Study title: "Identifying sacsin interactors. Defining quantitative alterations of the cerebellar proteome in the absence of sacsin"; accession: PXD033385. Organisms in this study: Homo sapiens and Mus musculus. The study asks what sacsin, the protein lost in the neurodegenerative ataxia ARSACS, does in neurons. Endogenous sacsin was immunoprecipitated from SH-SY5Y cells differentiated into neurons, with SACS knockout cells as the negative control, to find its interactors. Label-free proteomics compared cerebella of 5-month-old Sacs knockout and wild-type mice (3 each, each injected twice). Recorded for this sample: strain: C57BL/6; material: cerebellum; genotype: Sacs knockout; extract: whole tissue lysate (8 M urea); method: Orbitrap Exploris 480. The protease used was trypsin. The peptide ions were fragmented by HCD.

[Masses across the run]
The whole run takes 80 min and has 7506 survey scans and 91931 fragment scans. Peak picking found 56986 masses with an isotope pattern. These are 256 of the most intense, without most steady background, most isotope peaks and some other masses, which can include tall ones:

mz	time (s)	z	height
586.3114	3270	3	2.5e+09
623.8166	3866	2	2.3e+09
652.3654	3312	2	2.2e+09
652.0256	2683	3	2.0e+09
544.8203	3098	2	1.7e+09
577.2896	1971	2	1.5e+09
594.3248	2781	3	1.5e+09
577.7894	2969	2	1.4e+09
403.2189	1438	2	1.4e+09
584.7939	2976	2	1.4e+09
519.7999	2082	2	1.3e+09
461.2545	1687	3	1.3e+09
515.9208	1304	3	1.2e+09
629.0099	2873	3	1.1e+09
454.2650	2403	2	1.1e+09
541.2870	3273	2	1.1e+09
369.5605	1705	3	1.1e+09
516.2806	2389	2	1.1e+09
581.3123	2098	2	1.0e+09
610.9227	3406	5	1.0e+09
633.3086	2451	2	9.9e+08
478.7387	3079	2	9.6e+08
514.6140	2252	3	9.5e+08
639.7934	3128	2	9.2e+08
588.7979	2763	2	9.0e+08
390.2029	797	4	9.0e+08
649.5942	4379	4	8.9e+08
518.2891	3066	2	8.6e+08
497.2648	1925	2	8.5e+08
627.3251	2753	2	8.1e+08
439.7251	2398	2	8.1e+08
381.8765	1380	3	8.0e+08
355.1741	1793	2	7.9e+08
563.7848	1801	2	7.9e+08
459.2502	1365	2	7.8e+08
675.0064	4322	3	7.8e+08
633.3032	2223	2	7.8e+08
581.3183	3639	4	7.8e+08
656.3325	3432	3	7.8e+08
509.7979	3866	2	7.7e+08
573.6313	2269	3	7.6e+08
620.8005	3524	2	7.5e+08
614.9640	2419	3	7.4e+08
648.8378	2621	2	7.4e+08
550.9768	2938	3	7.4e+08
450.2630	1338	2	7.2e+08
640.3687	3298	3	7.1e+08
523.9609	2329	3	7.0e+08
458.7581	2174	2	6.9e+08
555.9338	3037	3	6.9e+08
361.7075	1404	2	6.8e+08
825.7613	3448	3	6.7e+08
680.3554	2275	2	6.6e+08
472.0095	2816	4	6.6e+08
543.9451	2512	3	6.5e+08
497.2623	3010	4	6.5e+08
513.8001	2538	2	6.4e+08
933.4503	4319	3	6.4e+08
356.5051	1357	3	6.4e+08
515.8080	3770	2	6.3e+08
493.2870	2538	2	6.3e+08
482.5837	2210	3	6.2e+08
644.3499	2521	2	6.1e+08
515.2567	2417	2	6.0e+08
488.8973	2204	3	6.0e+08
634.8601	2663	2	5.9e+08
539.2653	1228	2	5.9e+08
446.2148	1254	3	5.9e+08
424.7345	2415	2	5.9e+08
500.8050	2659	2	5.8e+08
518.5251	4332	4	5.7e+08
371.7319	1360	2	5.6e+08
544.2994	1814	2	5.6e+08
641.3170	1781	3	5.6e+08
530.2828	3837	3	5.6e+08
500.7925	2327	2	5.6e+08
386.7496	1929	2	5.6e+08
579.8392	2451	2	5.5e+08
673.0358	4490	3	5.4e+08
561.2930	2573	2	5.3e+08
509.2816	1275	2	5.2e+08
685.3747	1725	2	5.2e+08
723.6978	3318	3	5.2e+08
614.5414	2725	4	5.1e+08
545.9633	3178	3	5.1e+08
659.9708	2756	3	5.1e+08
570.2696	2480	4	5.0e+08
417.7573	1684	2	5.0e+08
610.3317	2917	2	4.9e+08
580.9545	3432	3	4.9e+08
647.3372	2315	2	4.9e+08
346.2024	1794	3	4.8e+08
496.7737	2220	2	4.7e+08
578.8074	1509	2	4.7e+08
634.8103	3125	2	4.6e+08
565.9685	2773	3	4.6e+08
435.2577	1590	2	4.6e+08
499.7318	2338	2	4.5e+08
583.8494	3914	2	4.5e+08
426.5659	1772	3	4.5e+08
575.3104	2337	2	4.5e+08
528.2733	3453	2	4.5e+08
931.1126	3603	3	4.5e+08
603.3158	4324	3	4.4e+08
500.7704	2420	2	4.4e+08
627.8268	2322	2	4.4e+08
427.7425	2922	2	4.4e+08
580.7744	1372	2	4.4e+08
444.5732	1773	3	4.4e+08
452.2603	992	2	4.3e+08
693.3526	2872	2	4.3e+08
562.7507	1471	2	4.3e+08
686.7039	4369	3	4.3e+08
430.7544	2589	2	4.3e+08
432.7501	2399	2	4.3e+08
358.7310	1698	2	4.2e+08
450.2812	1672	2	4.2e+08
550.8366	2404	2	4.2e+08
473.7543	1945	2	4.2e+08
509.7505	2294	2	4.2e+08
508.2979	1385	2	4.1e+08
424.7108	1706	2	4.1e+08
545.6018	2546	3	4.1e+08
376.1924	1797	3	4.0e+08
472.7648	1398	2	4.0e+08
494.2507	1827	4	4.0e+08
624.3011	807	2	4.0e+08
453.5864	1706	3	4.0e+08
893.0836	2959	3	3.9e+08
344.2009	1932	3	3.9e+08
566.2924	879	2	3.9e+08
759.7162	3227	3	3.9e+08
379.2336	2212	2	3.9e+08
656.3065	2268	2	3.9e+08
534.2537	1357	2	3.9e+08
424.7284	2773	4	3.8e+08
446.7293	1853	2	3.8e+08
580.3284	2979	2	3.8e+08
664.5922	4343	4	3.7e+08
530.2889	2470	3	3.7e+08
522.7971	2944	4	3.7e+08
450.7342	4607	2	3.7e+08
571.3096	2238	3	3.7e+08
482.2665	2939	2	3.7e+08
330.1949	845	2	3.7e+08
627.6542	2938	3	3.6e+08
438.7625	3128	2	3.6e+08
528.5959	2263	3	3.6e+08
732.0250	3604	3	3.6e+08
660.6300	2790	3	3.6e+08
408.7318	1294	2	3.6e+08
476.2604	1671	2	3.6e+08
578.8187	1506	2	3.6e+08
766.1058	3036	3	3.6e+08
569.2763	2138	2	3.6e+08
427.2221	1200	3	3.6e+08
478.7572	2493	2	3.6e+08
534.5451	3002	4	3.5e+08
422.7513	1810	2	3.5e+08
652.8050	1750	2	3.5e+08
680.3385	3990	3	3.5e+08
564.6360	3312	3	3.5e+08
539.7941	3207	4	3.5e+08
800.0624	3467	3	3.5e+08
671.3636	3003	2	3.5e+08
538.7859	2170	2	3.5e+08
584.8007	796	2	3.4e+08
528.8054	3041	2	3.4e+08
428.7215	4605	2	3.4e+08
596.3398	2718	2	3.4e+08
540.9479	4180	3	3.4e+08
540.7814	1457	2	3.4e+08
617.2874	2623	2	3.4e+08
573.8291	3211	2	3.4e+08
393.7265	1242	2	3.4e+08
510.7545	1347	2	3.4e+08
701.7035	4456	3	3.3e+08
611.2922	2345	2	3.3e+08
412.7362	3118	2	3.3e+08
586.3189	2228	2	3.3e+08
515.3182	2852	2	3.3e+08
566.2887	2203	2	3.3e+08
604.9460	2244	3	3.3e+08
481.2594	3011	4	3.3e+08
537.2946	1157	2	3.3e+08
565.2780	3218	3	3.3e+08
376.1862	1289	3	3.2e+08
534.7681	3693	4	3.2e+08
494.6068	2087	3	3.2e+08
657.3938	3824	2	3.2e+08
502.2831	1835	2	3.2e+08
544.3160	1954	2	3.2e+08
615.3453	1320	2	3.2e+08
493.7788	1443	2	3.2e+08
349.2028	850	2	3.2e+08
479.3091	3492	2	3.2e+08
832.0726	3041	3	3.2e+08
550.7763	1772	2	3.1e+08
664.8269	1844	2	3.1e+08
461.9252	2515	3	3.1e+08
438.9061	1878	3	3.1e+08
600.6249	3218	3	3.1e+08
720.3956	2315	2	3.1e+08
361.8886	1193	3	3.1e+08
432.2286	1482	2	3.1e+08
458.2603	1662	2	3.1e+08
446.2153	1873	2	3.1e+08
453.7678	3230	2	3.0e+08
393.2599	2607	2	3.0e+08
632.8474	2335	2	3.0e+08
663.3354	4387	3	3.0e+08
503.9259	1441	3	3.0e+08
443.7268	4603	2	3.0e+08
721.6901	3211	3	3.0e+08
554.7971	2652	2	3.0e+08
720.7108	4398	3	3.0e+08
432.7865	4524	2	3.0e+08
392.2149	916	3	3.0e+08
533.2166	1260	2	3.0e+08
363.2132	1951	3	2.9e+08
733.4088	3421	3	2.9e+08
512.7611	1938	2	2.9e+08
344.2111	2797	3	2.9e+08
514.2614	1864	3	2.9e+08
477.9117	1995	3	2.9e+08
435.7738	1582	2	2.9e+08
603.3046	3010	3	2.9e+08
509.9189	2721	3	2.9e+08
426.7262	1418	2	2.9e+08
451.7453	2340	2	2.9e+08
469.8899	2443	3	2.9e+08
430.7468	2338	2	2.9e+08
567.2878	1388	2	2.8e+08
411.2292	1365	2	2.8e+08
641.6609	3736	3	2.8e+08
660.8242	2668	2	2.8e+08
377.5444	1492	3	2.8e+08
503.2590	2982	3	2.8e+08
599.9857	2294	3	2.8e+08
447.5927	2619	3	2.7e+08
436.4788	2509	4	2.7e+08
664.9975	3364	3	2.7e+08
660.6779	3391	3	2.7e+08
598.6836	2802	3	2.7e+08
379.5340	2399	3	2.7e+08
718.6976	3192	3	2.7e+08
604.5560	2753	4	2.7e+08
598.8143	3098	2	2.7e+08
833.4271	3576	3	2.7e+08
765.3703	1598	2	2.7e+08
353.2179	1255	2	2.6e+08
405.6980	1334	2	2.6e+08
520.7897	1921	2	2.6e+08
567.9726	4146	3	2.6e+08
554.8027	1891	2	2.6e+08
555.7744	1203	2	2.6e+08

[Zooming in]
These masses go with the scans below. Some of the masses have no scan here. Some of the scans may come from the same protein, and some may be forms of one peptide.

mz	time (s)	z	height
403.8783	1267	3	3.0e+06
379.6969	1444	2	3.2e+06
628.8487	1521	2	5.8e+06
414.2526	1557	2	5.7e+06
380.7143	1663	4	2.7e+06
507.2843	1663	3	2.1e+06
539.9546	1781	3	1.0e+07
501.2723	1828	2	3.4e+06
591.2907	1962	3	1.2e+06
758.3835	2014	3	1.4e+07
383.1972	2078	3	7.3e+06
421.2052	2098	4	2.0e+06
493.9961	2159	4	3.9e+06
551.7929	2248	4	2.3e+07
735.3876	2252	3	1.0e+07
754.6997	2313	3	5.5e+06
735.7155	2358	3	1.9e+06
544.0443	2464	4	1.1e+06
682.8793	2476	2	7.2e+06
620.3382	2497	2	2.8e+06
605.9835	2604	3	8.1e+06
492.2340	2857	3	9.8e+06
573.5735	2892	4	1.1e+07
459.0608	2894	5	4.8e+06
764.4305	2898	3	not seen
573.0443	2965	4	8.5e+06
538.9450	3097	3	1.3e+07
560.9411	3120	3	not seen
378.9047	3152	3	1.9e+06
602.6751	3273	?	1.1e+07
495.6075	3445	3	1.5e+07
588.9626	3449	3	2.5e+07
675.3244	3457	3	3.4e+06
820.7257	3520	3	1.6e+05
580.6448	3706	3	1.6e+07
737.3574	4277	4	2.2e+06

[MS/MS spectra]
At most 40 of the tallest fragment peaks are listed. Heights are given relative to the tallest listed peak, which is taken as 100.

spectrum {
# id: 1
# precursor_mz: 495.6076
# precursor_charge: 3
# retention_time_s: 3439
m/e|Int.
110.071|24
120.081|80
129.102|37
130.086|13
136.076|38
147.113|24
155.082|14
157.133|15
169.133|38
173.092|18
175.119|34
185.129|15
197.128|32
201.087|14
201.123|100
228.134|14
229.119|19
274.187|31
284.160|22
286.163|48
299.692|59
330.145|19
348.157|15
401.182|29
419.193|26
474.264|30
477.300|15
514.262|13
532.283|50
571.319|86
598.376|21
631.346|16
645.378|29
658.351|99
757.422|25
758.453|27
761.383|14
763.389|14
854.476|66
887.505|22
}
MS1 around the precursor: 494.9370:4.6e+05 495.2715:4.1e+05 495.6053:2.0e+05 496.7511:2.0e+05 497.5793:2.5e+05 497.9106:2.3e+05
Explained peaks: 175.12 y1 +R, 274.19 y2 +V, 474.26 y4 +AE, 571.32 y5 +P, 286.16 y5^2, 658.35 y6 +S, 757.42 y7 +V, 854.48 y8 +P, 201.09 b2 +EA, 348.16 b3 +F, 419.19 b4 +A, 532.28 b5 +I, 631.35 b6 +V, 330.15 b3-H2O, 401.18 b4-H2O, 514.26 b5-H2O, 173.09 a2, 157.13 internal AI-CO, 169.13 internal VP-CO, 185.13 internal AI, 197.13 internal VP, 201.12 internal EV-CO, 229.12 internal EV, 284.16 internal PVS, 120.08 immonium F
Peptide call: EAFAIVPVSPAEVR [high]
From: Inositol 1,4,5-trisphosphate-gated calcium channel ITPR1 (Itpr1, P11881)

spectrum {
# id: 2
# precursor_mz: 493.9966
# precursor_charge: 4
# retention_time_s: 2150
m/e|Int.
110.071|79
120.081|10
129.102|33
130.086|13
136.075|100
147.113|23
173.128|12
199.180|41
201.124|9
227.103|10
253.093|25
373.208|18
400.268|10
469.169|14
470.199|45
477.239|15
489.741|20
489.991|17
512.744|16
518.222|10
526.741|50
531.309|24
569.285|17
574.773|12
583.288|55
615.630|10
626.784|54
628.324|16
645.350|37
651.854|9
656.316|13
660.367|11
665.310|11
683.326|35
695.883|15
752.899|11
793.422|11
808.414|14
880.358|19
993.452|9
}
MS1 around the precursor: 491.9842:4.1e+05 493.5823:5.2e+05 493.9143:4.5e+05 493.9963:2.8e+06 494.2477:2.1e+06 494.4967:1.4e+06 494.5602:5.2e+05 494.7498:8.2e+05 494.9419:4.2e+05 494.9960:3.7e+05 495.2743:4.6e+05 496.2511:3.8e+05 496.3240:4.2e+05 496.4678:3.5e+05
Explained peaks: 147.11 y1 +K, 400.27 y3 +RP, 531.31 y4 +M, 645.35 y5 +N, 808.41 y6 +Y, 660.37 y10^2, 695.88 y11^2 +A, 752.90 y12^2 +N, 253.09 b2 +HD, 469.17 b4 +SE, 470.20 b8^2, 526.74 b9^2 +I, 583.29 b10^2 +L, 129.10 y1-H2O, 130.09 y1-NH3, 628.32 y5-NH3, 651.85 y10-NH3^2, 518.22 b9-NH3^2, 574.77 b10-NH3^2, 489.74 prec-NH3^4, 110.07 immonium H, 136.08 immonium Y, 489.99 prec-NH3^4+i
Peptide call: HDSENAERILYNMRPK [high]
From: Inositol 1,4,5-trisphosphate-gated calcium channel ITPR1 (Itpr1, P11881)

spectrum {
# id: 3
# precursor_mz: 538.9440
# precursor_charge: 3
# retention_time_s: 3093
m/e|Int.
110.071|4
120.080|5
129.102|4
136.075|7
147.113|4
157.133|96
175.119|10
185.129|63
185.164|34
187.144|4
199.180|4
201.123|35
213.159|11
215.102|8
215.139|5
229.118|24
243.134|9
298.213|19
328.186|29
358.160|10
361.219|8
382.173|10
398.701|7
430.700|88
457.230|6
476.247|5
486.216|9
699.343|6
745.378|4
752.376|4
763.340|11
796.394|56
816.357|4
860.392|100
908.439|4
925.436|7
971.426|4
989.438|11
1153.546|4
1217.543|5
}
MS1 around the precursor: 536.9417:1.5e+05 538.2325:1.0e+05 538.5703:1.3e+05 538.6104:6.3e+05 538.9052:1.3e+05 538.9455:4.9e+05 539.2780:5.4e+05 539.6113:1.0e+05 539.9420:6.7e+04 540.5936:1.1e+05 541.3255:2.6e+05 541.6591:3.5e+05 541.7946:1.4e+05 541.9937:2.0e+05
Explained peaks: no ion series assigned
Peptide call: no confident match

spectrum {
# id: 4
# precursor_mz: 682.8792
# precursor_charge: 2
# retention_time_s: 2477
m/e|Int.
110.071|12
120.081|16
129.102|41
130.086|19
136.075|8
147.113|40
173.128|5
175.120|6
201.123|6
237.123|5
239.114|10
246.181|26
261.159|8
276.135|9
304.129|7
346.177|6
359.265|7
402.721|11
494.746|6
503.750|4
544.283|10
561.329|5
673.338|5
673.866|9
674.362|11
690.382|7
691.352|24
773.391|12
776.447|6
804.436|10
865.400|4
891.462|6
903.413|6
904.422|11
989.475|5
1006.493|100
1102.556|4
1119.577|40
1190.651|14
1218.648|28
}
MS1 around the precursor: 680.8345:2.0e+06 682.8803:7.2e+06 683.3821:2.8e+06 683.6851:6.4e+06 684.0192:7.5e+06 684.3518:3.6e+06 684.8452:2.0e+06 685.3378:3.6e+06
Explained peaks: 147.11 y1 +K, 246.18 y2 +V, 359.27 y3 +I, 561.33 y5 +SD, 544.28 b6, 691.35 b7 +F, 346.18 b7^2, 804.44 b8 +I, 402.72 b8^2, 891.46 b9 +S, 1006.49 b10 +D, 503.75 b10^2, 1119.58 b11 +I, 1218.65 b12 +V, 129.10 y1-H2O, 130.09 y1-NH3, 1190.65 y12-H2O, 673.34 b7-H2O, 989.48 b10-NH3, 494.75 b10-H2O^2, 1102.56 b11-NH3, 674.36 prec-NH3^2, 173.13 internal IS-CO, 201.12 internal IS, 261.16 internal FI, 120.08 immonium F
Peptide call: RSGSGVFISDIVK [high]
From: InaD-like protein (Patj, Q63ZW7)

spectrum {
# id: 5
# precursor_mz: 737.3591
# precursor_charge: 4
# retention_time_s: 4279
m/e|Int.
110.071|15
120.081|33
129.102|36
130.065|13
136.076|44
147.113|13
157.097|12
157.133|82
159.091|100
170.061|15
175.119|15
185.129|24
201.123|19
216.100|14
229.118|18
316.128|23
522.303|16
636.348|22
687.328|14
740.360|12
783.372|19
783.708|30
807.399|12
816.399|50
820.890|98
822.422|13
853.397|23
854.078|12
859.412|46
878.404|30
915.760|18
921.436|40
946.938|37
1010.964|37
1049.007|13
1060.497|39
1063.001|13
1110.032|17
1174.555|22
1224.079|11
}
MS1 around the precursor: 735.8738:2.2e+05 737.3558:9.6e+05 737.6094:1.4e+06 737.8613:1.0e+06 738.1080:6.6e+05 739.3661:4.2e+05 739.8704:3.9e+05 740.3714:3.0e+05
Explained peaks: 175.12 y1 +R, 522.30 y4 +SLF, 636.35 y5 +N, 822.42 y6 +W, 820.89 y14^2, 878.40 y15^2 +D, 946.94 y16^2 +H, 1010.96 y17^2 +Q, 1060.50 y18^2 +V, 1110.03 y19^2 +V, 740.36 y19^3, 1174.56 y20^2 +E, 783.37 y20^3, 1224.08 y21^2 +V, 816.40 y21^3, 859.41 y22^3 +E, 921.44 y23^3 +W, 185.13 b2 +AL, 1063.00 b19^2, 157.13 a2, 201.12 internal SL, 229.12 internal EV, 316.13 internal WE, 110.07 immonium H, 120.08 immonium F, 136.08 immonium Y, 159.09 immonium W, 783.71 y20^3+i
Peptide call: ALWEVEVVQHDPC(+57.02)RGGAGYWNSLFR [high]
From: Inositol 1,4,5-trisphosphate-gated calcium channel ITPR1 (Itpr1, P11881)

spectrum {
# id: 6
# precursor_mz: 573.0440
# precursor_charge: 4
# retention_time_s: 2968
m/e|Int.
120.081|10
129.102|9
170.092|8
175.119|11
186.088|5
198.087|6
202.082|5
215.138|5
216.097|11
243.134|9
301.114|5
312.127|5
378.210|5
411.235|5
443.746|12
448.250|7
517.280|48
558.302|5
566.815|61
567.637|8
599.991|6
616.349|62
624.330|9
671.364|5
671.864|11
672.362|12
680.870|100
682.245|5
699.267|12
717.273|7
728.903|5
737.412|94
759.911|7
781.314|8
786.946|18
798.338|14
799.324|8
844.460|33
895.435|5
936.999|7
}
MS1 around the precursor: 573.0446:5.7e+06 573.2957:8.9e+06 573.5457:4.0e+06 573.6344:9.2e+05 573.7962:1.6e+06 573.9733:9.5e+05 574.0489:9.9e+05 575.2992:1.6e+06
Explained peaks: 175.12 y1 +R, 671.36 y5, 443.75 y7^2 +SK, 517.28 y8^2 +F, 566.82 y9^2 +V, 378.21 y9^3, 616.35 y10^2 +V, 411.24 y10^3, 680.87 y11^2 +E, 737.41 y12^2 +L, 786.95 y13^2 +V, 844.46 y14^2 +D, 937.00 y16^2 +GQ, 216.10 b3 +GGT, 717.27 b8, 558.30 y9-NH3^2, 671.86 y11-H2O^2, 672.36 y11-NH3^2, 728.90 y12-NH3^2, 198.09 b3-H2O, 312.13 b4-H2O, 699.27 b8-H2O, 798.34 b9-H2O, 799.32 b9-NH3, 186.09 internal GQ, 202.08 internal NS, 215.14 internal LE-CO, 243.13 internal LE, 301.11 internal GQD, 120.08 immonium F
Peptide call: GGTNSGQDVLEVVFSKPNRER [high]
From: Inositol 1,4,5-trisphosphate-gated calcium channel ITPR1 (Itpr1, P11881)

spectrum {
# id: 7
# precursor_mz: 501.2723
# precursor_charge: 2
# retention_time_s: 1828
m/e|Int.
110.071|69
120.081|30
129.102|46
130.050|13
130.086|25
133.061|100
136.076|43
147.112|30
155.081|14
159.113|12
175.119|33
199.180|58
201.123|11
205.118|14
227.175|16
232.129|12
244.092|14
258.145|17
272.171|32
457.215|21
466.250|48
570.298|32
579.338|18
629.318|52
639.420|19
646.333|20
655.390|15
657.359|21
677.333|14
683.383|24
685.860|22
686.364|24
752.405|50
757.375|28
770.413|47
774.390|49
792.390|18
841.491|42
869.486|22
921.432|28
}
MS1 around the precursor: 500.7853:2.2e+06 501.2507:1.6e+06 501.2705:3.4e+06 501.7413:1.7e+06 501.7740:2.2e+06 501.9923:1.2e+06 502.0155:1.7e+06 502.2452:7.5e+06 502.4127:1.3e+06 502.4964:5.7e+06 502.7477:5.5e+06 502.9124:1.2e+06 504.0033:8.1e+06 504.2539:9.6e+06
Explained peaks: 133.06 y1 +N, 232.13 y2 +V, 457.22 b4, 570.30 b5 +L, 683.38 b6 +L, 770.41 b7 +S, 869.49 b8 +V, 752.41 b7-H2O, 655.39 a6, 841.49 a8
Peptide call: RGDQLLSVN [medium]; or RGDQILSVN [very low]
I/L variants: identical fragment masses.
From: Disks large homolog 2 (Dlg2, Q91XM9) (or a close relative)

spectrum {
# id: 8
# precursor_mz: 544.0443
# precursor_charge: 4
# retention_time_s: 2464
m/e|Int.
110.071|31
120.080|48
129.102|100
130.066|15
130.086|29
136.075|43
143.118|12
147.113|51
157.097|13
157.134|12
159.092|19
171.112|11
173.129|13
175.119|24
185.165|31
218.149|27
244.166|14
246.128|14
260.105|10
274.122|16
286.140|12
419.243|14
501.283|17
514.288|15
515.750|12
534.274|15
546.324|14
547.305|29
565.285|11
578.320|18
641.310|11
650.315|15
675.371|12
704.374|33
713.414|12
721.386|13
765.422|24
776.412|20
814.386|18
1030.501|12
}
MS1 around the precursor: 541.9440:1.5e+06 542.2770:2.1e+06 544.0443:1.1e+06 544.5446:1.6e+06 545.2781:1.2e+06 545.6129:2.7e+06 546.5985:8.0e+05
Explained peaks: 175.12 y1 +R, 419.24 y3 +LM, 547.31 y4 +Q, 675.37 y5 +Q, 776.41 y6 +T, 713.41 b6, 514.29 b9^2 +KAD, 578.32 b10^2 +Q, 565.29 y9-NH3^2
Peptide call: MRVVLNKADQIETQQLMR [fairly high]
From: EH domain-containing protein 3 (Ehd3, Q9QXY6)

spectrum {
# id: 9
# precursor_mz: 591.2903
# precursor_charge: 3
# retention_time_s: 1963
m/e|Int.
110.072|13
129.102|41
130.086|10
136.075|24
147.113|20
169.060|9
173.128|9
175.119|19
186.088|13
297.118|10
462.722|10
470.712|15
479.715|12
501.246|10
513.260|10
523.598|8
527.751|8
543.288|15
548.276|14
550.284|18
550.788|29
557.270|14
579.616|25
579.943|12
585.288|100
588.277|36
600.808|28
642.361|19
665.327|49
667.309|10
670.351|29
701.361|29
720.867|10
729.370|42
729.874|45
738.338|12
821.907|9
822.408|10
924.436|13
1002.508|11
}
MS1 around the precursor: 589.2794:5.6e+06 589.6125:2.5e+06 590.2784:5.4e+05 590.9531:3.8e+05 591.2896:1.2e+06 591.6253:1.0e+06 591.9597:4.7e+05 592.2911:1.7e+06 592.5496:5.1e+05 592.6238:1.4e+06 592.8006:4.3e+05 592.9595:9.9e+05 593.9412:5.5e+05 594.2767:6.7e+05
Explained peaks: 175.12 y1 +R, 501.25 y3 +YY, 588.28 y4 +S, 701.36 y5 +L, 543.29 y8^2 +RDI, 600.81 y9^2 +D, 665.33 y10^2 +E, 729.37 y11^2 +K, 821.91 y13^2 +GQ, 548.28 y13^3, 479.72 b8^2, 720.87 y11-NH3^2, 169.06 b2-H2O, 297.12 b3-H2O, 470.71 b8-H2O^2, 527.75 b9-NH3^2, 585.29 prec-H2O^3, 186.09 internal GQ, 136.08 immonium Y, 729.87 y11^2+i, 822.41 y13^2+i
Peptide call: EGQKEDRDILSYYR [high]
From: Inositol 1,4,5-trisphosphate-gated calcium channel ITPR1 (Itpr1, P11881)

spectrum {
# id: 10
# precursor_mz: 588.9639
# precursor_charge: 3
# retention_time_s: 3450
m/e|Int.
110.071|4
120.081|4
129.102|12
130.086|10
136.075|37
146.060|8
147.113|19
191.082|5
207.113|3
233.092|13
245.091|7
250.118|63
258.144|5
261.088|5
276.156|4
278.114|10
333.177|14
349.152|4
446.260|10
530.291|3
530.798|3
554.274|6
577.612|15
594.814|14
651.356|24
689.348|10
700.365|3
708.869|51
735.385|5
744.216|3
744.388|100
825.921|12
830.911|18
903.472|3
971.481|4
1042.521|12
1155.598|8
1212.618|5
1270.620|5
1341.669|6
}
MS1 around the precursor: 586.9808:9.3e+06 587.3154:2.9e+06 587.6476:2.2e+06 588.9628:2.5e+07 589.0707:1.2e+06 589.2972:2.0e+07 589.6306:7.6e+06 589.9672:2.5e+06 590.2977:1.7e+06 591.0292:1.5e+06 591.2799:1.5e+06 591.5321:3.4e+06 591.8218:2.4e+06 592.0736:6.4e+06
Explained peaks: 147.11 y1 +K, 276.16 y2 +E, 333.18 y3 +G, 446.26 y4 +L, 689.35 y6 +NE, 903.47 y8 +TI, 530.29 y9^2 +R, 594.81 y10^2 +E, 651.36 y11^2 +I, 708.87 y12^2 +D, 744.39 y13^2 +A, 825.92 y14^2 +Y, 278.11 b2 +NY, 349.15 b3 +A, 129.10 y1-H2O, 130.09 y1-NH3, 258.14 y2-H2O, 700.37 y12-NH3^2, 735.39 y13-H2O^2, 261.09 b2-NH3, 250.12 a2, 136.08 immonium Y
Peptide call: NYADIERTINELGEK [high]
From: Dihydrolipoyllysine-residue succinyltransferase component of 2-oxoglutarate dehydrogenase complex, mitochondrial (Dlst, Q9D2G2)

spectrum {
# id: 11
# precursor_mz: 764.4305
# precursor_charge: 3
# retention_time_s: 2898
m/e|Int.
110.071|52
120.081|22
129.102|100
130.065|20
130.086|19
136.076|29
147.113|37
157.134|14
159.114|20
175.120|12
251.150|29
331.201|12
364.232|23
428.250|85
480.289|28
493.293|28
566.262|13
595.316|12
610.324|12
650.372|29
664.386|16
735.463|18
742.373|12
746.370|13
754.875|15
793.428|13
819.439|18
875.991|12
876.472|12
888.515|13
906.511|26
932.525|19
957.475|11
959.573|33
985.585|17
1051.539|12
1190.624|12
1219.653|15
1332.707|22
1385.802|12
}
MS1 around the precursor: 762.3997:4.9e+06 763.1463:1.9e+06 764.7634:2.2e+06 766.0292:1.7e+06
Explained peaks: 147.11 y1 +K, 331.20 y3 +PS, 428.25 y4 +P, 959.57 y9, 480.29 y9^2, 1385.80 y13, 664.39 b6, 793.43 b7 +E, 906.51 b8 +L, 1219.65 b11 +PSE, 610.32 b11^2, 1332.71 b12 +L, 819.44 b15^2 +PAH, 875.99 b16^2 +L, 932.53 b17^2 +L, 129.10 y1-H2O, 130.09 y1-NH3, 888.52 b8-H2O, 251.15 internal HL, 595.32 internal PSELPA, 110.07 immonium H
Peptide call: VKLEGHELPSELPAHLLPPSK [high]
From: EH domain-containing protein 3 (Ehd3, Q9QXY6)

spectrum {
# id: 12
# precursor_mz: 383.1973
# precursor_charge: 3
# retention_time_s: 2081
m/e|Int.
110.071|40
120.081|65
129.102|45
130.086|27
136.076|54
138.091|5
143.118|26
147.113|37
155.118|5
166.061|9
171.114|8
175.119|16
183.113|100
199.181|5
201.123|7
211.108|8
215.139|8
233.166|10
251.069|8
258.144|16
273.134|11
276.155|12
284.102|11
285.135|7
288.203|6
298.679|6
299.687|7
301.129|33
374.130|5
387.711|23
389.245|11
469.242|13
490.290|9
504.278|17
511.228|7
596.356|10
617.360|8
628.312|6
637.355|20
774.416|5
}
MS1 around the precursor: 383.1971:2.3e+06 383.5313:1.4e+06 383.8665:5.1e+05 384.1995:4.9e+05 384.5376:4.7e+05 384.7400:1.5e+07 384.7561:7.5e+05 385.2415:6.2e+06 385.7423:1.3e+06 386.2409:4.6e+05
Explained peaks: 147.11 y1 +K, 276.16 y2 +E, 490.29 y4 +TL, 637.36 y5 +F, 774.42 y6 +H, 387.71 y6^2, 469.24 y7^2 +Y, 211.11 b2 +(-18.01)-EV, 511.23 b4 +YH, 129.10 y1-H2O, 130.09 y1-NH3, 258.14 y2-H2O, 183.11 a2, 215.14 internal TL, 273.13 internal YH-CO, 285.14 internal HF, 301.13 internal YH, 110.07 immonium H, 120.08 immonium F, 136.08 immonium Y
Peptide call: (-18.01)-EVYHFTLEK [medium]
From: COP9 signalosome complex subunit 4 (Cops4, O88544), if the peptide is right

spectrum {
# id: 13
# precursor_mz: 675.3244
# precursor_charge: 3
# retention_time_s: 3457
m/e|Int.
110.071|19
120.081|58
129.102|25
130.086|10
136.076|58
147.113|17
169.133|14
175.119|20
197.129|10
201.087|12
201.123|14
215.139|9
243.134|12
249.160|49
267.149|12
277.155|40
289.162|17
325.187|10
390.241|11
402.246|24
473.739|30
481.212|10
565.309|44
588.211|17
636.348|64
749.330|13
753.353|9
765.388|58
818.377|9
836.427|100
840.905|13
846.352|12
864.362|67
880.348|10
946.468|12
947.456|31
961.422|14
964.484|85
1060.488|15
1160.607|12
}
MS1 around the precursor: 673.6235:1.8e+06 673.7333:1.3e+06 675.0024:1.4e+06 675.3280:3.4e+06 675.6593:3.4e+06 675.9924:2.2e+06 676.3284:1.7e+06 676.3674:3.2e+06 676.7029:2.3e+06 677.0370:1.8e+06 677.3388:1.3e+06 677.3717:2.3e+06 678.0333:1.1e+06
Explained peaks: 175.12 y1 +R, 289.16 y2 +N, 402.25 y3 +I, 565.31 y4 +Y, 636.35 y5 +A, 765.39 y6 +E, 836.43 y7 +A, 964.48 y8 +Q, 1160.61 y10 +PV, 753.35 y13^2 +DDD, 277.16 b2 +LY, 390.24 b3 +L, 749.33 b6 +EDD, 864.36 b7 +D, 961.42 b8 +P, 1060.49 b9 +V, 946.47 y8-H2O, 947.46 y8-NH3, 473.74 y8-H2O^2, 846.35 b7-H2O, 249.16 a2, 169.13 internal PV-CO, 197.13 internal PV, 201.09 internal AE, 215.14 internal LE-CO, 243.13 internal LE, 325.19 internal PVQ, 136.08 immonium Y
Peptide call: LYLEDDDPVQAEAYINR [high]
From: COP9 signalosome complex subunit 4 (Cops4, O88544)

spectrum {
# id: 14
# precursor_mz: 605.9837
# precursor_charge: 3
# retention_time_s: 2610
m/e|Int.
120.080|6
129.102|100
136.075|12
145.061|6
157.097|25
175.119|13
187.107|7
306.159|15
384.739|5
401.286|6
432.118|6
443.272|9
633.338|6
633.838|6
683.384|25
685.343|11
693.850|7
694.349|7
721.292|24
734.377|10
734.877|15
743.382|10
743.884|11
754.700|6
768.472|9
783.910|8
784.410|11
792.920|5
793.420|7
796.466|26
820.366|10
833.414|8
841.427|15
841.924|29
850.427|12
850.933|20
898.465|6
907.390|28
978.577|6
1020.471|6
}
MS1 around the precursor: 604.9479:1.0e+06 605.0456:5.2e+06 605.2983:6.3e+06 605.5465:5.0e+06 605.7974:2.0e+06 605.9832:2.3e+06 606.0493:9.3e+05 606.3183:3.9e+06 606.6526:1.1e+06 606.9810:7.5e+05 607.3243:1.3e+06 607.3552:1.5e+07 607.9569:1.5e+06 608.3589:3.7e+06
Explained peaks: 175.12 y1 +R, 306.16 y2 +M, 721.29 y6, 820.37 y7 +V, 907.39 y8 +S, 1020.47 y9 +L, 683.38 b6, 796.47 b7 +I, 978.58 b9-H2O, 768.47 a7
Peptide call: LIRGDQILSVNGEDMR [fairly high]
From: InaD-like protein (Patj, Q63ZW7)

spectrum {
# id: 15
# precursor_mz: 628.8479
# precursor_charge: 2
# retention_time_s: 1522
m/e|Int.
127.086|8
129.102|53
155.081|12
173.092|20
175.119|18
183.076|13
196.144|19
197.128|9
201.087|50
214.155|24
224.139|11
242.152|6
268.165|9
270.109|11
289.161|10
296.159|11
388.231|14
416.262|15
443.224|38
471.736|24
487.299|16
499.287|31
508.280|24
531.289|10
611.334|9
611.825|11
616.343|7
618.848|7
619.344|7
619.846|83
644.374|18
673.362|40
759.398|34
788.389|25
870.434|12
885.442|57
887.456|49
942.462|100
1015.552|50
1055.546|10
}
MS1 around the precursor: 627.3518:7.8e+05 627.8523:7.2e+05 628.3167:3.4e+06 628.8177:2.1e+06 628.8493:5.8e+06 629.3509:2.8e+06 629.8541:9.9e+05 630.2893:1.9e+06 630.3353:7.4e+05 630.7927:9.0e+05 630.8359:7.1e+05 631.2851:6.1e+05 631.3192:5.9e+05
Explained peaks: 175.12 y1 +R, 416.26 y3 +QL, 531.29 y4 +D, 644.37 y5 +L, 759.40 y6 +D, 887.46 y7 +Q, 1015.55 y8 +K, 508.28 y8^2, 242.15 b2 +QI, 870.43 y7-NH3, 224.14 b2-H2O, 214.16 a2, 619.85 prec-H2O^2
Peptide call: QIKQDLDQLR [high]
From: Inositol 1,4,5-trisphosphate-gated calcium channel ITPR1 (Itpr1, P11881)
Likely interfering peptide: EAIGPDGEVVNR, 2+, precursor 628.32. Ions: 201.09 b2, 289.16 y2, 388.23 y3, 487.30 y4, 616.34 y5, 673.36 y6, 788.39 y7, 885.44 y8, 942.46 y9, 1055.55 y10

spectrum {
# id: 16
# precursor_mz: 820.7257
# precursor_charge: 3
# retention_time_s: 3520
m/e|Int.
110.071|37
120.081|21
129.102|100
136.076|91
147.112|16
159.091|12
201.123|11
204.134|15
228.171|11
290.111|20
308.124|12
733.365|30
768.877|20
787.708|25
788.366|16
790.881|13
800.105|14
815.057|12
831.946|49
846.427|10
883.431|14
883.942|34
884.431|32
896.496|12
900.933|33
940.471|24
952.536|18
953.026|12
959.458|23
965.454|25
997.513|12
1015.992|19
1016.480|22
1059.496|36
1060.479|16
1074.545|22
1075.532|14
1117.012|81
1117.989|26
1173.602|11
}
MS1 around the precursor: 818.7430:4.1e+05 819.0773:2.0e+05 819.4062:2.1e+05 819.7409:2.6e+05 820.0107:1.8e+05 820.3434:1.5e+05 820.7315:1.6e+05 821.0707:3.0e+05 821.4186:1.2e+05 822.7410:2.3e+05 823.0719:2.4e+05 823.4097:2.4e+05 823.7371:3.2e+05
Explained peaks: 768.88 y13^2, 900.93 y15^2 +YT, 965.45 y16^2 +E, 1059.50 y18^2 +ST, 1117.01 y19^2 +D, 787.71 y20^3 +K, 228.17 b2 +VK, 815.06 prec-NH3^3, 136.08 immonium Y
Peptide call: VKDSTEYTGPESYVAEMIRER [fairly high]
From: Inositol 1,4,5-trisphosphate-gated calcium channel ITPR1 (Itpr1, P11881)

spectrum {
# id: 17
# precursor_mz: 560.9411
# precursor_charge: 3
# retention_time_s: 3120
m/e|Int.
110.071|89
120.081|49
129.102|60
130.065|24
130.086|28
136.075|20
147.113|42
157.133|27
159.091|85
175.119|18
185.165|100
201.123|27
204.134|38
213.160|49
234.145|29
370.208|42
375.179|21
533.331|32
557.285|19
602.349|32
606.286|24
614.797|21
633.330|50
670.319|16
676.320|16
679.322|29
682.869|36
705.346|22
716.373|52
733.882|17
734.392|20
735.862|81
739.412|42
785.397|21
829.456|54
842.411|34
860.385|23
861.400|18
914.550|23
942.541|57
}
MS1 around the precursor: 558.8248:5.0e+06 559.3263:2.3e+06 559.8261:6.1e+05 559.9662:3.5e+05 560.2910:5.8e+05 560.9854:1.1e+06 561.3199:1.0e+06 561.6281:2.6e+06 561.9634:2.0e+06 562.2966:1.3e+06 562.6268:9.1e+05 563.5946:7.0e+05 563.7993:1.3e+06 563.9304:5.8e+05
Explained peaks: 147.11 y1 +K, 204.13 y2 +G, 129.10 y1-H2O, 130.09 y1-NH3, 110.07 immonium H
Peptide call: EGNRINAGSQNAHQGK [very low]; or ALWEVEVVQHDPCR [very low]
Another sequence also explains some of the peaks.

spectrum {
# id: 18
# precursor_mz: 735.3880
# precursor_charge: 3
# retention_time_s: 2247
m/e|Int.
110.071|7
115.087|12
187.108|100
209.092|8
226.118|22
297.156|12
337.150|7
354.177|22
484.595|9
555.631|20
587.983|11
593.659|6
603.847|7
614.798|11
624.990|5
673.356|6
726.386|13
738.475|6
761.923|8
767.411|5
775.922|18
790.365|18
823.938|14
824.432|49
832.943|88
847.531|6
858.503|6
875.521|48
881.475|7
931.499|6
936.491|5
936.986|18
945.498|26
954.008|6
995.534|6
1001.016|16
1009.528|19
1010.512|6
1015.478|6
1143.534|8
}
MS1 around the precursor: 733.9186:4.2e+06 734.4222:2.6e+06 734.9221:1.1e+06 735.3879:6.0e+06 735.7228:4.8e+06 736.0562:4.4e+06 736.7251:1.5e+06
Explained peaks: 187.11 y2 +PA, 875.52 b8, 603.85 b11^2 +PPH, 726.39 b13^2 +MN, 775.92 b14^2 +V, 832.94 b15^2 +N, 881.48 b16^2 +P, 945.50 b17^2 +Q, 1009.53 b18^2 +Q, 297.16 y3-H2O, 767.41 b14-NH3^2, 823.94 b15-H2O^2, 824.43 b15-NH3^2, 936.49 b17-H2O^2, 936.99 b17-NH3^2, 1001.02 b18-NH3^2, 847.53 a8, 226.12 internal PQ, 354.18 internal PQQ, 110.07 immonium H
Peptide call: QRIGLLGHPPHMNVNPQQPA [fairly high]
From: Inositol 1,4,5-trisphosphate-gated calcium channel ITPR1 (Itpr1, P11881)

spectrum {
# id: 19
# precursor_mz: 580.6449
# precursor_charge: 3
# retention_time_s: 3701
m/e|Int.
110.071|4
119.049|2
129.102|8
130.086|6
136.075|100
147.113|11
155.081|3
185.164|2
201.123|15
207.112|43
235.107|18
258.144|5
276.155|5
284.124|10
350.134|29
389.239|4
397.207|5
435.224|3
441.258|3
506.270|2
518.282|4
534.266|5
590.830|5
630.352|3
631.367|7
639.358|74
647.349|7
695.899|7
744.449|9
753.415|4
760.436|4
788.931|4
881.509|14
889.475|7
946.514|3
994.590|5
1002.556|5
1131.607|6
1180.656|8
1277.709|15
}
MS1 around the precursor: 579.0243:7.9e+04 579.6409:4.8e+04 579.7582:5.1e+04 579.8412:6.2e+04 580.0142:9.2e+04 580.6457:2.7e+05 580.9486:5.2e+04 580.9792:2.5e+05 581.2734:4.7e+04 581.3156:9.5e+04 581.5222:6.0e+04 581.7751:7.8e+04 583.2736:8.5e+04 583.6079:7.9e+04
Explained peaks: 147.11 y1 +K, 276.16 y2 +E, 389.24 y3 +L, 518.28 y4 +E, 631.37 y5 +I, 744.45 y6 +I, 881.51 y7 +H, 441.26 y7^2, 994.59 y8 +L, 1180.66 y10 +GE, 590.83 y10^2, 1277.71 y11 +P, 639.36 y11^2, 695.90 y12^2 +L, 753.42 y13^2 +D, 788.93 y14^2 +A, 235.11 b2 +YA, 350.13 b3 +D, 129.10 y1-H2O, 130.09 y1-NH3, 258.14 y2-H2O, 630.35 y11-H2O^2, 207.11 a2, 155.08 internal PG, 284.12 internal PGE, 397.21 internal ADLP, 534.27 internal PGELH, 647.35 internal PGELHI, 110.07 immonium H, 136.08 immonium Y
Peptide call: YADLPGELHIIELEK [high]
From: InaD-like protein (Patj, Q63ZW7)

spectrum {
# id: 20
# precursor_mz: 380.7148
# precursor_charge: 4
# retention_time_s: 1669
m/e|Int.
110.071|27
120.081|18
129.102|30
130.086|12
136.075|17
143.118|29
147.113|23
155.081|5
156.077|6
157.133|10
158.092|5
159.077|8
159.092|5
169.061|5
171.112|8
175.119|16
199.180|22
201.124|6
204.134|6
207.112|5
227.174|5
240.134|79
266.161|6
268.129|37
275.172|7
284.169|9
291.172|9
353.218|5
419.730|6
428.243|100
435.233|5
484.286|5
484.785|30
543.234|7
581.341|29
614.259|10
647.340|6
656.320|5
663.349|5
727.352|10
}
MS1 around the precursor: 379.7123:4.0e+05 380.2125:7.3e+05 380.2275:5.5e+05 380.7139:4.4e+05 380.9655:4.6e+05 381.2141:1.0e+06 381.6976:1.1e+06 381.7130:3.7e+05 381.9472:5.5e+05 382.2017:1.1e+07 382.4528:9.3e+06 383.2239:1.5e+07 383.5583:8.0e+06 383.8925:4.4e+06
Explained peaks: 147.11 y1 +K, 284.17 y2 +H, 484.29 y4 +SL, 581.34 y5 +P, 291.17 y5^2, 647.34 y11^2, 227.17 b2 +LL, 129.10 y1-H2O, 130.09 y1-NH3, 266.16 y2-H2O, 199.18 a2, 435.23 internal PSLH, 110.07 immonium H, 136.08 immonium Y
Peptide call: LLNHYQAVPSLHK [fairly high]
From: Exostosin-like 2 (Extl2, Q9ES89)

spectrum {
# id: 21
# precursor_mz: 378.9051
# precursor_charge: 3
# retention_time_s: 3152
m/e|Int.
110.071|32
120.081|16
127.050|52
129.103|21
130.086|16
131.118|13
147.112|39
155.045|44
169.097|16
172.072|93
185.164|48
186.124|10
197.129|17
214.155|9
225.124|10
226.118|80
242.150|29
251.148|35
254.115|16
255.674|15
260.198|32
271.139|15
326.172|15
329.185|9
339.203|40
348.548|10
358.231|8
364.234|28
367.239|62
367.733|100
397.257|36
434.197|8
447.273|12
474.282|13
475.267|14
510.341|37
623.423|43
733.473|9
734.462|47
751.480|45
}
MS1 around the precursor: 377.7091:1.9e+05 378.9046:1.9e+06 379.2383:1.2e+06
Explained peaks: 147.11 y1 +K, 260.20 y2 +L, 397.26 y3 +H, 510.34 y4 +L, 255.67 y4^2, 623.42 y5 +L, 751.48 y6 +Q, 172.07 b2 +GN, 271.14 b3 +V, 129.10 y1-H2O, 130.09 y1-NH3, 734.46 y6-NH3, 367.73 y6-NH3^2, 155.05 b2-NH3, 254.12 b3-NH3, 214.16 internal IQ-CO, 242.15 internal IQ, 251.15 internal LH, 364.23 internal LLH, 110.07 immonium H
Peptide call: GNVIQLLHLK [high]
From: Inositol 1,4,5-trisphosphate-gated calcium channel ITPR1 (Itpr1, P11881)

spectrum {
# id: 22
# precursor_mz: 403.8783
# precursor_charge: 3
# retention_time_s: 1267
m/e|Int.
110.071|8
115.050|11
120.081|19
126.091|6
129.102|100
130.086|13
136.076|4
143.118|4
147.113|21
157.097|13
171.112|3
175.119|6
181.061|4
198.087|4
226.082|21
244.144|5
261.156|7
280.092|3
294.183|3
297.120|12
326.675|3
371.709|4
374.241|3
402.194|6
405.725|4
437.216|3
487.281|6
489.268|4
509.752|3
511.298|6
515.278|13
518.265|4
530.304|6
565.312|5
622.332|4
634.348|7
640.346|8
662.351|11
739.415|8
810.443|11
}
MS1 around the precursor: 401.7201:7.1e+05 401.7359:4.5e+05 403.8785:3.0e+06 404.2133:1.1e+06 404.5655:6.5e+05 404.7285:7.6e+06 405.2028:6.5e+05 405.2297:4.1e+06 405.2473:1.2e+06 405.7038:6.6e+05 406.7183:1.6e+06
Explained peaks: no ion series assigned
Peptide call: unidentified

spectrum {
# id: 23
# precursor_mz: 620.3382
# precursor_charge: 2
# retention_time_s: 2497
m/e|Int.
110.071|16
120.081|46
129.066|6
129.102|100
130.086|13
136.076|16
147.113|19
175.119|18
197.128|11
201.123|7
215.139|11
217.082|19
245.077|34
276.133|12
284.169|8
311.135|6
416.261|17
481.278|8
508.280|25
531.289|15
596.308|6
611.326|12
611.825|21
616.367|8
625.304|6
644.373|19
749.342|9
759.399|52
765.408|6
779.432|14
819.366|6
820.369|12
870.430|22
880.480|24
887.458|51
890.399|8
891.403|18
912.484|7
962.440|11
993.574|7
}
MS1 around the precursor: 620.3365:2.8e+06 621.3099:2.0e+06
Against scan 15, this peptide measures about 17.02 Da lighter. Shared peaks include that scan's y1, y3, y4, y5, y6, y7 and y8^2.
Explained peaks: 175.12 y1 +R, 416.26 y3 +QL, 531.29 y4 +D, 644.37 y5 +L, 759.40 y6 +D, 887.46 y7 +Q, 508.28 y8^2 +K, 481.28 b4, 596.31 b5 +D, 870.43 y7-NH3, 197.13 a2, 611.83 prec-NH3^2
Peptide call: (-17.03)-QIKQDLDQLR [high]
From: Inositol 1,4,5-trisphosphate-gated calcium channel ITPR1 (Itpr1, P11881)

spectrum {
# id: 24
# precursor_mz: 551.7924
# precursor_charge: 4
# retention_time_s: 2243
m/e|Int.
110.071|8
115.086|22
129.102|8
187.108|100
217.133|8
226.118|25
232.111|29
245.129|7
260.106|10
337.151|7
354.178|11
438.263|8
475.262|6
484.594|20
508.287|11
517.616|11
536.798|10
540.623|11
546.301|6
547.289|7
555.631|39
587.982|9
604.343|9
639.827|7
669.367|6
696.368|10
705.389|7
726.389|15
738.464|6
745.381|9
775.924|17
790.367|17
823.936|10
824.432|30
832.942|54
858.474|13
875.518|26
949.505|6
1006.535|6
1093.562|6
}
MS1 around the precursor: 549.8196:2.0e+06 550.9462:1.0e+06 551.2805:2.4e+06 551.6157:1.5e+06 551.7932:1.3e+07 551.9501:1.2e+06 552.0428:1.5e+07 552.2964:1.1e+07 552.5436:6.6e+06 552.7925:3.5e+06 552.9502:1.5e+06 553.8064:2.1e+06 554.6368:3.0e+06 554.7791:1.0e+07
The same neutral mass as scan 18, at another charge and at about the same time. Recurring here: that scan's b8, b13^2, b14^2, b15^2 and y2.
Explained peaks: 187.11 y2 +PA, 738.46 b7, 875.52 b8 +H, 438.26 b8^2, 669.37 b12^2, 726.39 b13^2 +N, 484.59 b13^3, 775.92 b14^2 +V, 517.62 b14^3, 832.94 b15^2 +N, 555.63 b15^3, 587.98 b16^3 +P, 823.94 b15-H2O^2, 824.43 b15-NH3^2, 547.29 prec-H2O^4, 226.12 internal PQ, 354.18 internal PQQ, 110.07 immonium H
Peptide call: QRIGLLGHPPHMNVNPQQPA [fairly high]
From: Inositol 1,4,5-trisphosphate-gated calcium channel ITPR1 (Itpr1, P11881)

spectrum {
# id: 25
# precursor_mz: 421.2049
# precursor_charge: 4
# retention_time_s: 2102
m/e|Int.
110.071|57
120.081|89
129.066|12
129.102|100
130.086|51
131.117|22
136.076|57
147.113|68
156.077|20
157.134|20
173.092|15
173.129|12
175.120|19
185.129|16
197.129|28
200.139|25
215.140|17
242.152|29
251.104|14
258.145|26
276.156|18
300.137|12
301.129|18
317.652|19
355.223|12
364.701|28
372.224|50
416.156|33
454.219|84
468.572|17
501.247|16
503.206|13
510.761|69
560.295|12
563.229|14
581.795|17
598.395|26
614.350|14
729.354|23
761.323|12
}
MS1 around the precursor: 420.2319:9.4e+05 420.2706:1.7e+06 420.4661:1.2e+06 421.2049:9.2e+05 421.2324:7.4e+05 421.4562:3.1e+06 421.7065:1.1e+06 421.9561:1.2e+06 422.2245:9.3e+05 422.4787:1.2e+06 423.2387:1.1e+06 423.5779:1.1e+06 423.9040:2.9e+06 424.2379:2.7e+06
Explained peaks: 147.11 y1 +K, 276.16 y2 +E, 454.22 y7^2, 510.76 y8^2 +I, 560.30 y9^2 +V, 468.57 y11^3 +HF, 416.16 b3 +DYH, 563.23 b4 +F, 129.10 y1-H2O, 130.09 y1-NH3, 258.15 y2-H2O, 501.25 b8-NH3^2, 251.10 a2, 301.13 internal YH, 110.07 immonium H, 120.08 immonium F, 136.08 immonium Y
Peptide call: DYHFVISREQMEK [high]
From: Disks large homolog 2 (Dlg2, Q91XM9)

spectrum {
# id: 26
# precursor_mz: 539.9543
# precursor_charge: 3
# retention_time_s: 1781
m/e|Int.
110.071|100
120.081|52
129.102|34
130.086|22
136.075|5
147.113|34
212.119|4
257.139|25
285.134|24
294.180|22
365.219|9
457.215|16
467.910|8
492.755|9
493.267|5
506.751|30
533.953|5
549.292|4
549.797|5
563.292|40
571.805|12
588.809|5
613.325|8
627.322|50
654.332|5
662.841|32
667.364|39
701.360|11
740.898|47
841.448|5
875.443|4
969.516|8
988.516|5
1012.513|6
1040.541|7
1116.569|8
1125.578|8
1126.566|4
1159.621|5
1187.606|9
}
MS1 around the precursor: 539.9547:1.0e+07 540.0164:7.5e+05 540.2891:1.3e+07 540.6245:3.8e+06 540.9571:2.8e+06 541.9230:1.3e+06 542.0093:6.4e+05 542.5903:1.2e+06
Explained peaks: 147.11 y1 +K, 294.18 y2 +F, 365.22 y3 +A, 667.36 y11^2, 740.90 y12^2 +F, 285.13 b2 +HF, 457.22 b7^2, 506.75 b8^2 +V, 1125.58 b9 +L, 563.29 b9^2, 627.32 b10^2 +Q, 662.84 b11^2 +A, 129.10 y1-H2O, 130.09 y1-NH3, 654.33 b11-NH3^2, 257.14 a2, 533.95 prec-H2O^3, 110.07 immonium H, 120.08 immonium F
Peptide call: HFSQRQEVLQAFK [high]
From: Inositol 1,4,5-trisphosphate-gated calcium channel ITPR1 (Itpr1, P11881)

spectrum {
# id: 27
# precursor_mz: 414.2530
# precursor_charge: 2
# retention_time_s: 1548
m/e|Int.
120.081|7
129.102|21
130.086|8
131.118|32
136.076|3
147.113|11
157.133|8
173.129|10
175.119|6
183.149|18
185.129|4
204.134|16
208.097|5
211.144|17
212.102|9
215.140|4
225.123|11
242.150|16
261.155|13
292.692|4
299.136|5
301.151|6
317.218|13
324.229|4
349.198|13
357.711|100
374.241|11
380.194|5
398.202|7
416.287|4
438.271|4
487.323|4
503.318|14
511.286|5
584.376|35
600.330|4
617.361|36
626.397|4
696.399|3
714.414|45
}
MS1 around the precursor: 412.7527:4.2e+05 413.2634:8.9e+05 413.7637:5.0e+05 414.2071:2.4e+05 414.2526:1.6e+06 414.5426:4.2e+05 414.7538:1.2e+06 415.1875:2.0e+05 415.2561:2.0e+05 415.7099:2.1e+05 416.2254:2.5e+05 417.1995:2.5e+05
Explained peaks: 147.11 y1 +K, 204.13 y2 +G, 317.22 y3 +L, 416.29 y4 +V, 503.32 y5 +S, 617.36 y6 +N, 714.41 y7 +P, 357.71 y7^2, 211.14 b2 +LP, 511.29 b5 +NSV, 129.10 y1-H2O, 130.09 y1-NH3, 600.33 y6-NH3, 696.40 y7-H2O, 349.20 y7-NH3^2, 183.15 a2, 212.10 internal PN, 299.14 internal PNS, 301.15 internal NSV, 398.20 internal PNSV
Peptide call: LPNSVLGK [high]
From: EH domain-containing protein 3 (Ehd3, Q9QXY6) (or a close relative)

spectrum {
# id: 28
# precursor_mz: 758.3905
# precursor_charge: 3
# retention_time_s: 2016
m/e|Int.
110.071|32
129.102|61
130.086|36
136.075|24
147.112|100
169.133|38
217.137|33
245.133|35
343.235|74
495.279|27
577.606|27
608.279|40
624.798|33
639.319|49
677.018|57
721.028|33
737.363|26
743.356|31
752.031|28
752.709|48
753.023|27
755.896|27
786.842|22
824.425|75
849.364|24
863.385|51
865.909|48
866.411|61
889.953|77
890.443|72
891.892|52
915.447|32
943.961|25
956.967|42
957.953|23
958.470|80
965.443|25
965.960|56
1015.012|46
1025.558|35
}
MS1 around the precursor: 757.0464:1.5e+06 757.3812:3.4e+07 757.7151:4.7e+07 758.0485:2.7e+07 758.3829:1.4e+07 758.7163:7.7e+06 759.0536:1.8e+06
Explained peaks: 147.11 y1 +K, 343.24 y3 +PV, 1025.56 y9, 755.90 y13^2, 824.43 y14^2 +H, 889.95 y15^2 +M, 958.47 y16^2 +H, 639.32 y16^3, 1015.01 y17^2 +L, 677.02 y17^3, 245.13 b2 +LM, 495.28 b4 +LH, 624.80 b10^2, 737.36 b12^2 +PQ, 865.91 b14^2 +EQ, 915.45 b15^2 +V, 965.96 b16^2 +T, 129.10 y1-H2O, 130.09 y1-NH3, 956.97 b16-H2O^2, 217.14 a2, 752.71 prec-NH3^3, 110.07 immonium H, 866.41 b14^2+i
Peptide call: LMLHMHVDRDPQEQVTPVK [high]
From: Inositol 1,4,5-trisphosphate-gated calcium channel ITPR1 (Itpr1, P11881)

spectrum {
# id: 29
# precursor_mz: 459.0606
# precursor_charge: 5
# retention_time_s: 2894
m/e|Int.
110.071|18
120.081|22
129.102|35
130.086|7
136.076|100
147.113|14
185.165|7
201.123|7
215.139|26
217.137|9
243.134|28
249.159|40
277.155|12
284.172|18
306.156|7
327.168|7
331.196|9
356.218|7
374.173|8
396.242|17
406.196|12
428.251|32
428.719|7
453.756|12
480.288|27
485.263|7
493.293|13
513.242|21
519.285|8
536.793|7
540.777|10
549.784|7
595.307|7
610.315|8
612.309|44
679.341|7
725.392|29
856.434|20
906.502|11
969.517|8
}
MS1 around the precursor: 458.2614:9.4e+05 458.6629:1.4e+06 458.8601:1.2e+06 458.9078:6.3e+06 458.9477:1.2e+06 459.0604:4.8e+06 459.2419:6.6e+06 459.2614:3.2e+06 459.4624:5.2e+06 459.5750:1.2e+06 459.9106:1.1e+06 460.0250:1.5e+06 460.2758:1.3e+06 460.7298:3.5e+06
The same neutral mass as scan 11, at another charge and at about the same time. Recurring here: that scan's b8, b11^2, y1, y3, y4 and y9^2.
Explained peaks: 147.11 y1 +K, 331.20 y3 +PS, 428.25 y4 +P, 396.24 y7^2 +HLL, 480.29 y9^2 +PA, 906.50 b8, 453.76 b8^2, 610.32 b11^2 +PSE, 129.10 y1-H2O, 130.09 y1-NH3, 536.79 b10-H2O^2, 306.16 internal PAH, 595.31 internal PSELPA, 110.07 immonium H
Peptide call: VKLEGHELPSELPAHLLPPSK [fairly high]
From: EH domain-containing protein 3 (Ehd3, Q9QXY6)
Likely interfering peptide: YLELMIVNDHK, 3+, precursor 458.91. Ions: 277.16 b2, 284.17 y2, 406.20 b3, 513.24 y4, 519.29 b4, 612.31 y5, 725.39 y6, 856.43 y7, 969.52 y8

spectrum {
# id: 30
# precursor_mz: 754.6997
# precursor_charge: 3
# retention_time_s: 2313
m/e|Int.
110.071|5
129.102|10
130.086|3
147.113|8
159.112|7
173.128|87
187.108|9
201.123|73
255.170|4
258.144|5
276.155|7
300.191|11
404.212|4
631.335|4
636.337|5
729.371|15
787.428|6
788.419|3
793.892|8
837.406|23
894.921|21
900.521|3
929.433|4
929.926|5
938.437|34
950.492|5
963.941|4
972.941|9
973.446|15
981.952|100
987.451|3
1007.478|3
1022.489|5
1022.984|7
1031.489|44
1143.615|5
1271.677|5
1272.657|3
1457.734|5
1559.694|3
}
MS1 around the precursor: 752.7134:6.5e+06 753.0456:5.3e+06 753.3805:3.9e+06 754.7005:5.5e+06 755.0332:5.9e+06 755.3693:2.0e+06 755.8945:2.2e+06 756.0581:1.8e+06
Explained peaks: 147.11 y1 +K, 276.16 y2 +E, 404.21 y3 +Q, 631.34 y5 +NL, 900.52 y7 +LR, 1143.62 y9 +NE, 1271.68 y10 +Q, 636.34 y10^2, 1457.73 y12 +GE, 729.37 y12^2, 793.89 y13^2 +E, 837.41 y14^2 +S, 894.92 y15^2 +D, 938.44 y16^2 +S, 981.95 y17^2 +S, 1031.49 y18^2 +V, 201.12 b2 +SL, 300.19 b3 +V, 129.10 y1-H2O, 130.09 y1-NH3, 258.14 y2-H2O, 929.43 y16-H2O^2, 972.94 y17-H2O^2, 973.45 y17-NH3^2, 1022.49 y18-H2O^2, 173.13 a2, 159.11 internal VS-CO, 187.11 internal VS, 1022.98 y18-H2O^2+i
Peptide call: SLVSSDSEGEQNELRNLQEK [high]
From: Inositol 1,4,5-trisphosphate-gated calcium channel ITPR1 (Itpr1, P11881)

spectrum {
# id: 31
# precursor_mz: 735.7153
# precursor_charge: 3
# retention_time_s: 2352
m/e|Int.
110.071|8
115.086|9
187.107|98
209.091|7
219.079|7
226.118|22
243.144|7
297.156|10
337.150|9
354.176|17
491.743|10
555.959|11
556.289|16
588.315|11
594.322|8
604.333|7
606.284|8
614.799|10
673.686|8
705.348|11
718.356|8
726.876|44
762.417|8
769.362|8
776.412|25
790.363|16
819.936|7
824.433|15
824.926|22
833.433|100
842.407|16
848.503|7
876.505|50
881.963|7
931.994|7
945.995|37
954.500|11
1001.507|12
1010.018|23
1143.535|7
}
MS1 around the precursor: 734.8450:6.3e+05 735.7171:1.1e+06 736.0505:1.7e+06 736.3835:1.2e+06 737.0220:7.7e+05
Explained peaks: 187.11 y2 +PA, 876.51 b8, 604.33 b11^2 +PPH, 726.88 b13^2 +MN, 776.41 b14^2 +V, 833.43 b15^2 +N, 881.96 b16^2 +P, 946.00 b17^2 +Q, 1010.02 b18^2 +Q, 297.16 y3-H2O, 718.36 b13-NH3^2, 824.43 b15-H2O^2, 824.93 b15-NH3^2, 1001.51 b18-NH3^2, 848.50 a8, 226.12 internal PQ, 354.18 internal PQQ, 110.07 immonium H
Peptide call: Q(+0.98)RIGLLGHPPHMNVNPQQPA [low]
From: Inositol 1,4,5-trisphosphate-gated calcium channel ITPR1 (Itpr1, P11881), if the peptide is right

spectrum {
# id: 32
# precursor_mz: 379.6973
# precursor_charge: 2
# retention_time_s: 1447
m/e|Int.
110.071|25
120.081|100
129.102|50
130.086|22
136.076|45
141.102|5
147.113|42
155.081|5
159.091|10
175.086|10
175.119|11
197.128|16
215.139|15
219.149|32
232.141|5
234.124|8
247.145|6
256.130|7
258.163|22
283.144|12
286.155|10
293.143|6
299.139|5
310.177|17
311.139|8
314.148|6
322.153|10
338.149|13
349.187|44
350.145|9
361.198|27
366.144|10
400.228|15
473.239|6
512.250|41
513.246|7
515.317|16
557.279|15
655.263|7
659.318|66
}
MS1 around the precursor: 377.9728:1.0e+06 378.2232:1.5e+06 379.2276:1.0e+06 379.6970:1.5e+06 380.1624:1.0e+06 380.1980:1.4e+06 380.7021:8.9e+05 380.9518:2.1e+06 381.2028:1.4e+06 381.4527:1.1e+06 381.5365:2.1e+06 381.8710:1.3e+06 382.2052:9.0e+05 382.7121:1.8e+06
Explained peaks: no ion series assigned
Peptide call: no confident match

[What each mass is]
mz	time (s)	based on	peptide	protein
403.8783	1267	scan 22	unassigned	-
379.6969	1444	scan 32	unassigned	-
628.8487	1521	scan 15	QIKQDLDQLR	Itpr1
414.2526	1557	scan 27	LPNSVLGK	Ehd3 (or a close relative)
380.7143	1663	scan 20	LLNHYQAVPSLHK	Extl2
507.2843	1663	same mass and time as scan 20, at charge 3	LLNHYQAVPSLHK	Extl2
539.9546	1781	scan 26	HFSQRQEVLQAFK	Itpr1
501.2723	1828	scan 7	RGDQLLSVN (I or L uncertain)	Dlg2 (or a close relative)
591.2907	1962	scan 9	EGQKEDRDILSYYR	Itpr1
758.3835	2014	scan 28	LMLHMHVDRDPQEQVTPVK	Itpr1
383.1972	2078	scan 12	(-18.01)-EVYHFTLEK (uncertain)	Cops4, if the peptide is right
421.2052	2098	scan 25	DYHFVISREQMEK	Dlg2
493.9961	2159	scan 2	HDSENAERILYNMRPK	Itpr1
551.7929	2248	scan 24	QRIGLLGHPPHMNVNPQQPA	Itpr1
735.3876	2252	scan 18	QRIGLLGHPPHMNVNPQQPA	Itpr1
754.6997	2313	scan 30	SLVSSDSEGEQNELRNLQEK	Itpr1
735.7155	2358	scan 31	Q(+0.98)RIGLLGHPPHMNVNPQQPA (only a guess)	Itpr1, if the peptide is right
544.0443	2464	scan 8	MRVVLNKADQIETQQLMR	Ehd3
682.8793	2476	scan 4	RSGSGVFISDIVK	Patj
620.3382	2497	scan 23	(-17.03)-QIKQDLDQLR	Itpr1
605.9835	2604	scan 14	LIRGDQILSVNGEDMR	Patj
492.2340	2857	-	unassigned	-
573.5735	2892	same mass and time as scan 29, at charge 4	VKLEGHELPSELPAHLLPPSK	Ehd3
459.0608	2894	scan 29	VKLEGHELPSELPAHLLPPSK	Ehd3
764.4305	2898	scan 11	VKLEGHELPSELPAHLLPPSK	Ehd3
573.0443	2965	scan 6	GGTNSGQDVLEVVFSKPNRER	Itpr1
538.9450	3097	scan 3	unassigned	-
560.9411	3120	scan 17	EGNRINAGSQNAHQGK (only a guess)	-
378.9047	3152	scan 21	GNVIQLLHLK	Itpr1
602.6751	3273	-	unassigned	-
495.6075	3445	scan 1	EAFAIVPVSPAEVR	Itpr1
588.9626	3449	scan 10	NYADIERTINELGEK	Dlst
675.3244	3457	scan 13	LYLEDDDPVQAEAYINR	Cops4
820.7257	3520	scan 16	VKDSTEYTGPESYVAEMIRER	Itpr1
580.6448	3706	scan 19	YADLPGELHIIELEK	Patj
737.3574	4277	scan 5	ALWEVEVVQHDPC(+57.02)RGGAGYWNSLFR	Itpr1

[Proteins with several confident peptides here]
- Scans 1, 2, 5, 6, 9, 15, 16, 18, 21, 23, 24, 26, 28 and 30: 12 peptides of Inositol 1,4,5-trisphosphate-gated calcium channel ITPR1 (Itpr1, P11881). These scans cover residues 118-127, 280-304, 428-441, 486-506, 721-734, 784-802, 1086-1098, 1114-1123, 2103-2118, 2649-2669, 2681-2700 and 2730-2749 of its 2749 residues. Scan 31 may belong here too.
- Scans 4, 14 and 19: 3 peptides of InaD-like protein (Patj, Q63ZW7). These scans cover residues 1236-1250, 1587-1599 and 1609-1624 of its 1834 residues.
- Scans 7 and 25: 2 peptides of Disks large homolog 2 (Dlg2, Q91XM9). These scans cover residues 463-471 and 707-719 of its 852 residues. 1 of the peptides could also come from a close relative.
- Scans 8, 11, 27 and 29: 3 peptides of EH domain-containing protein 3 (Ehd3, Q9QXY6). These scans cover residues 214-231, 476-483 and 510-530 of its 535 residues. 1 of the peptides could also come from a close relative.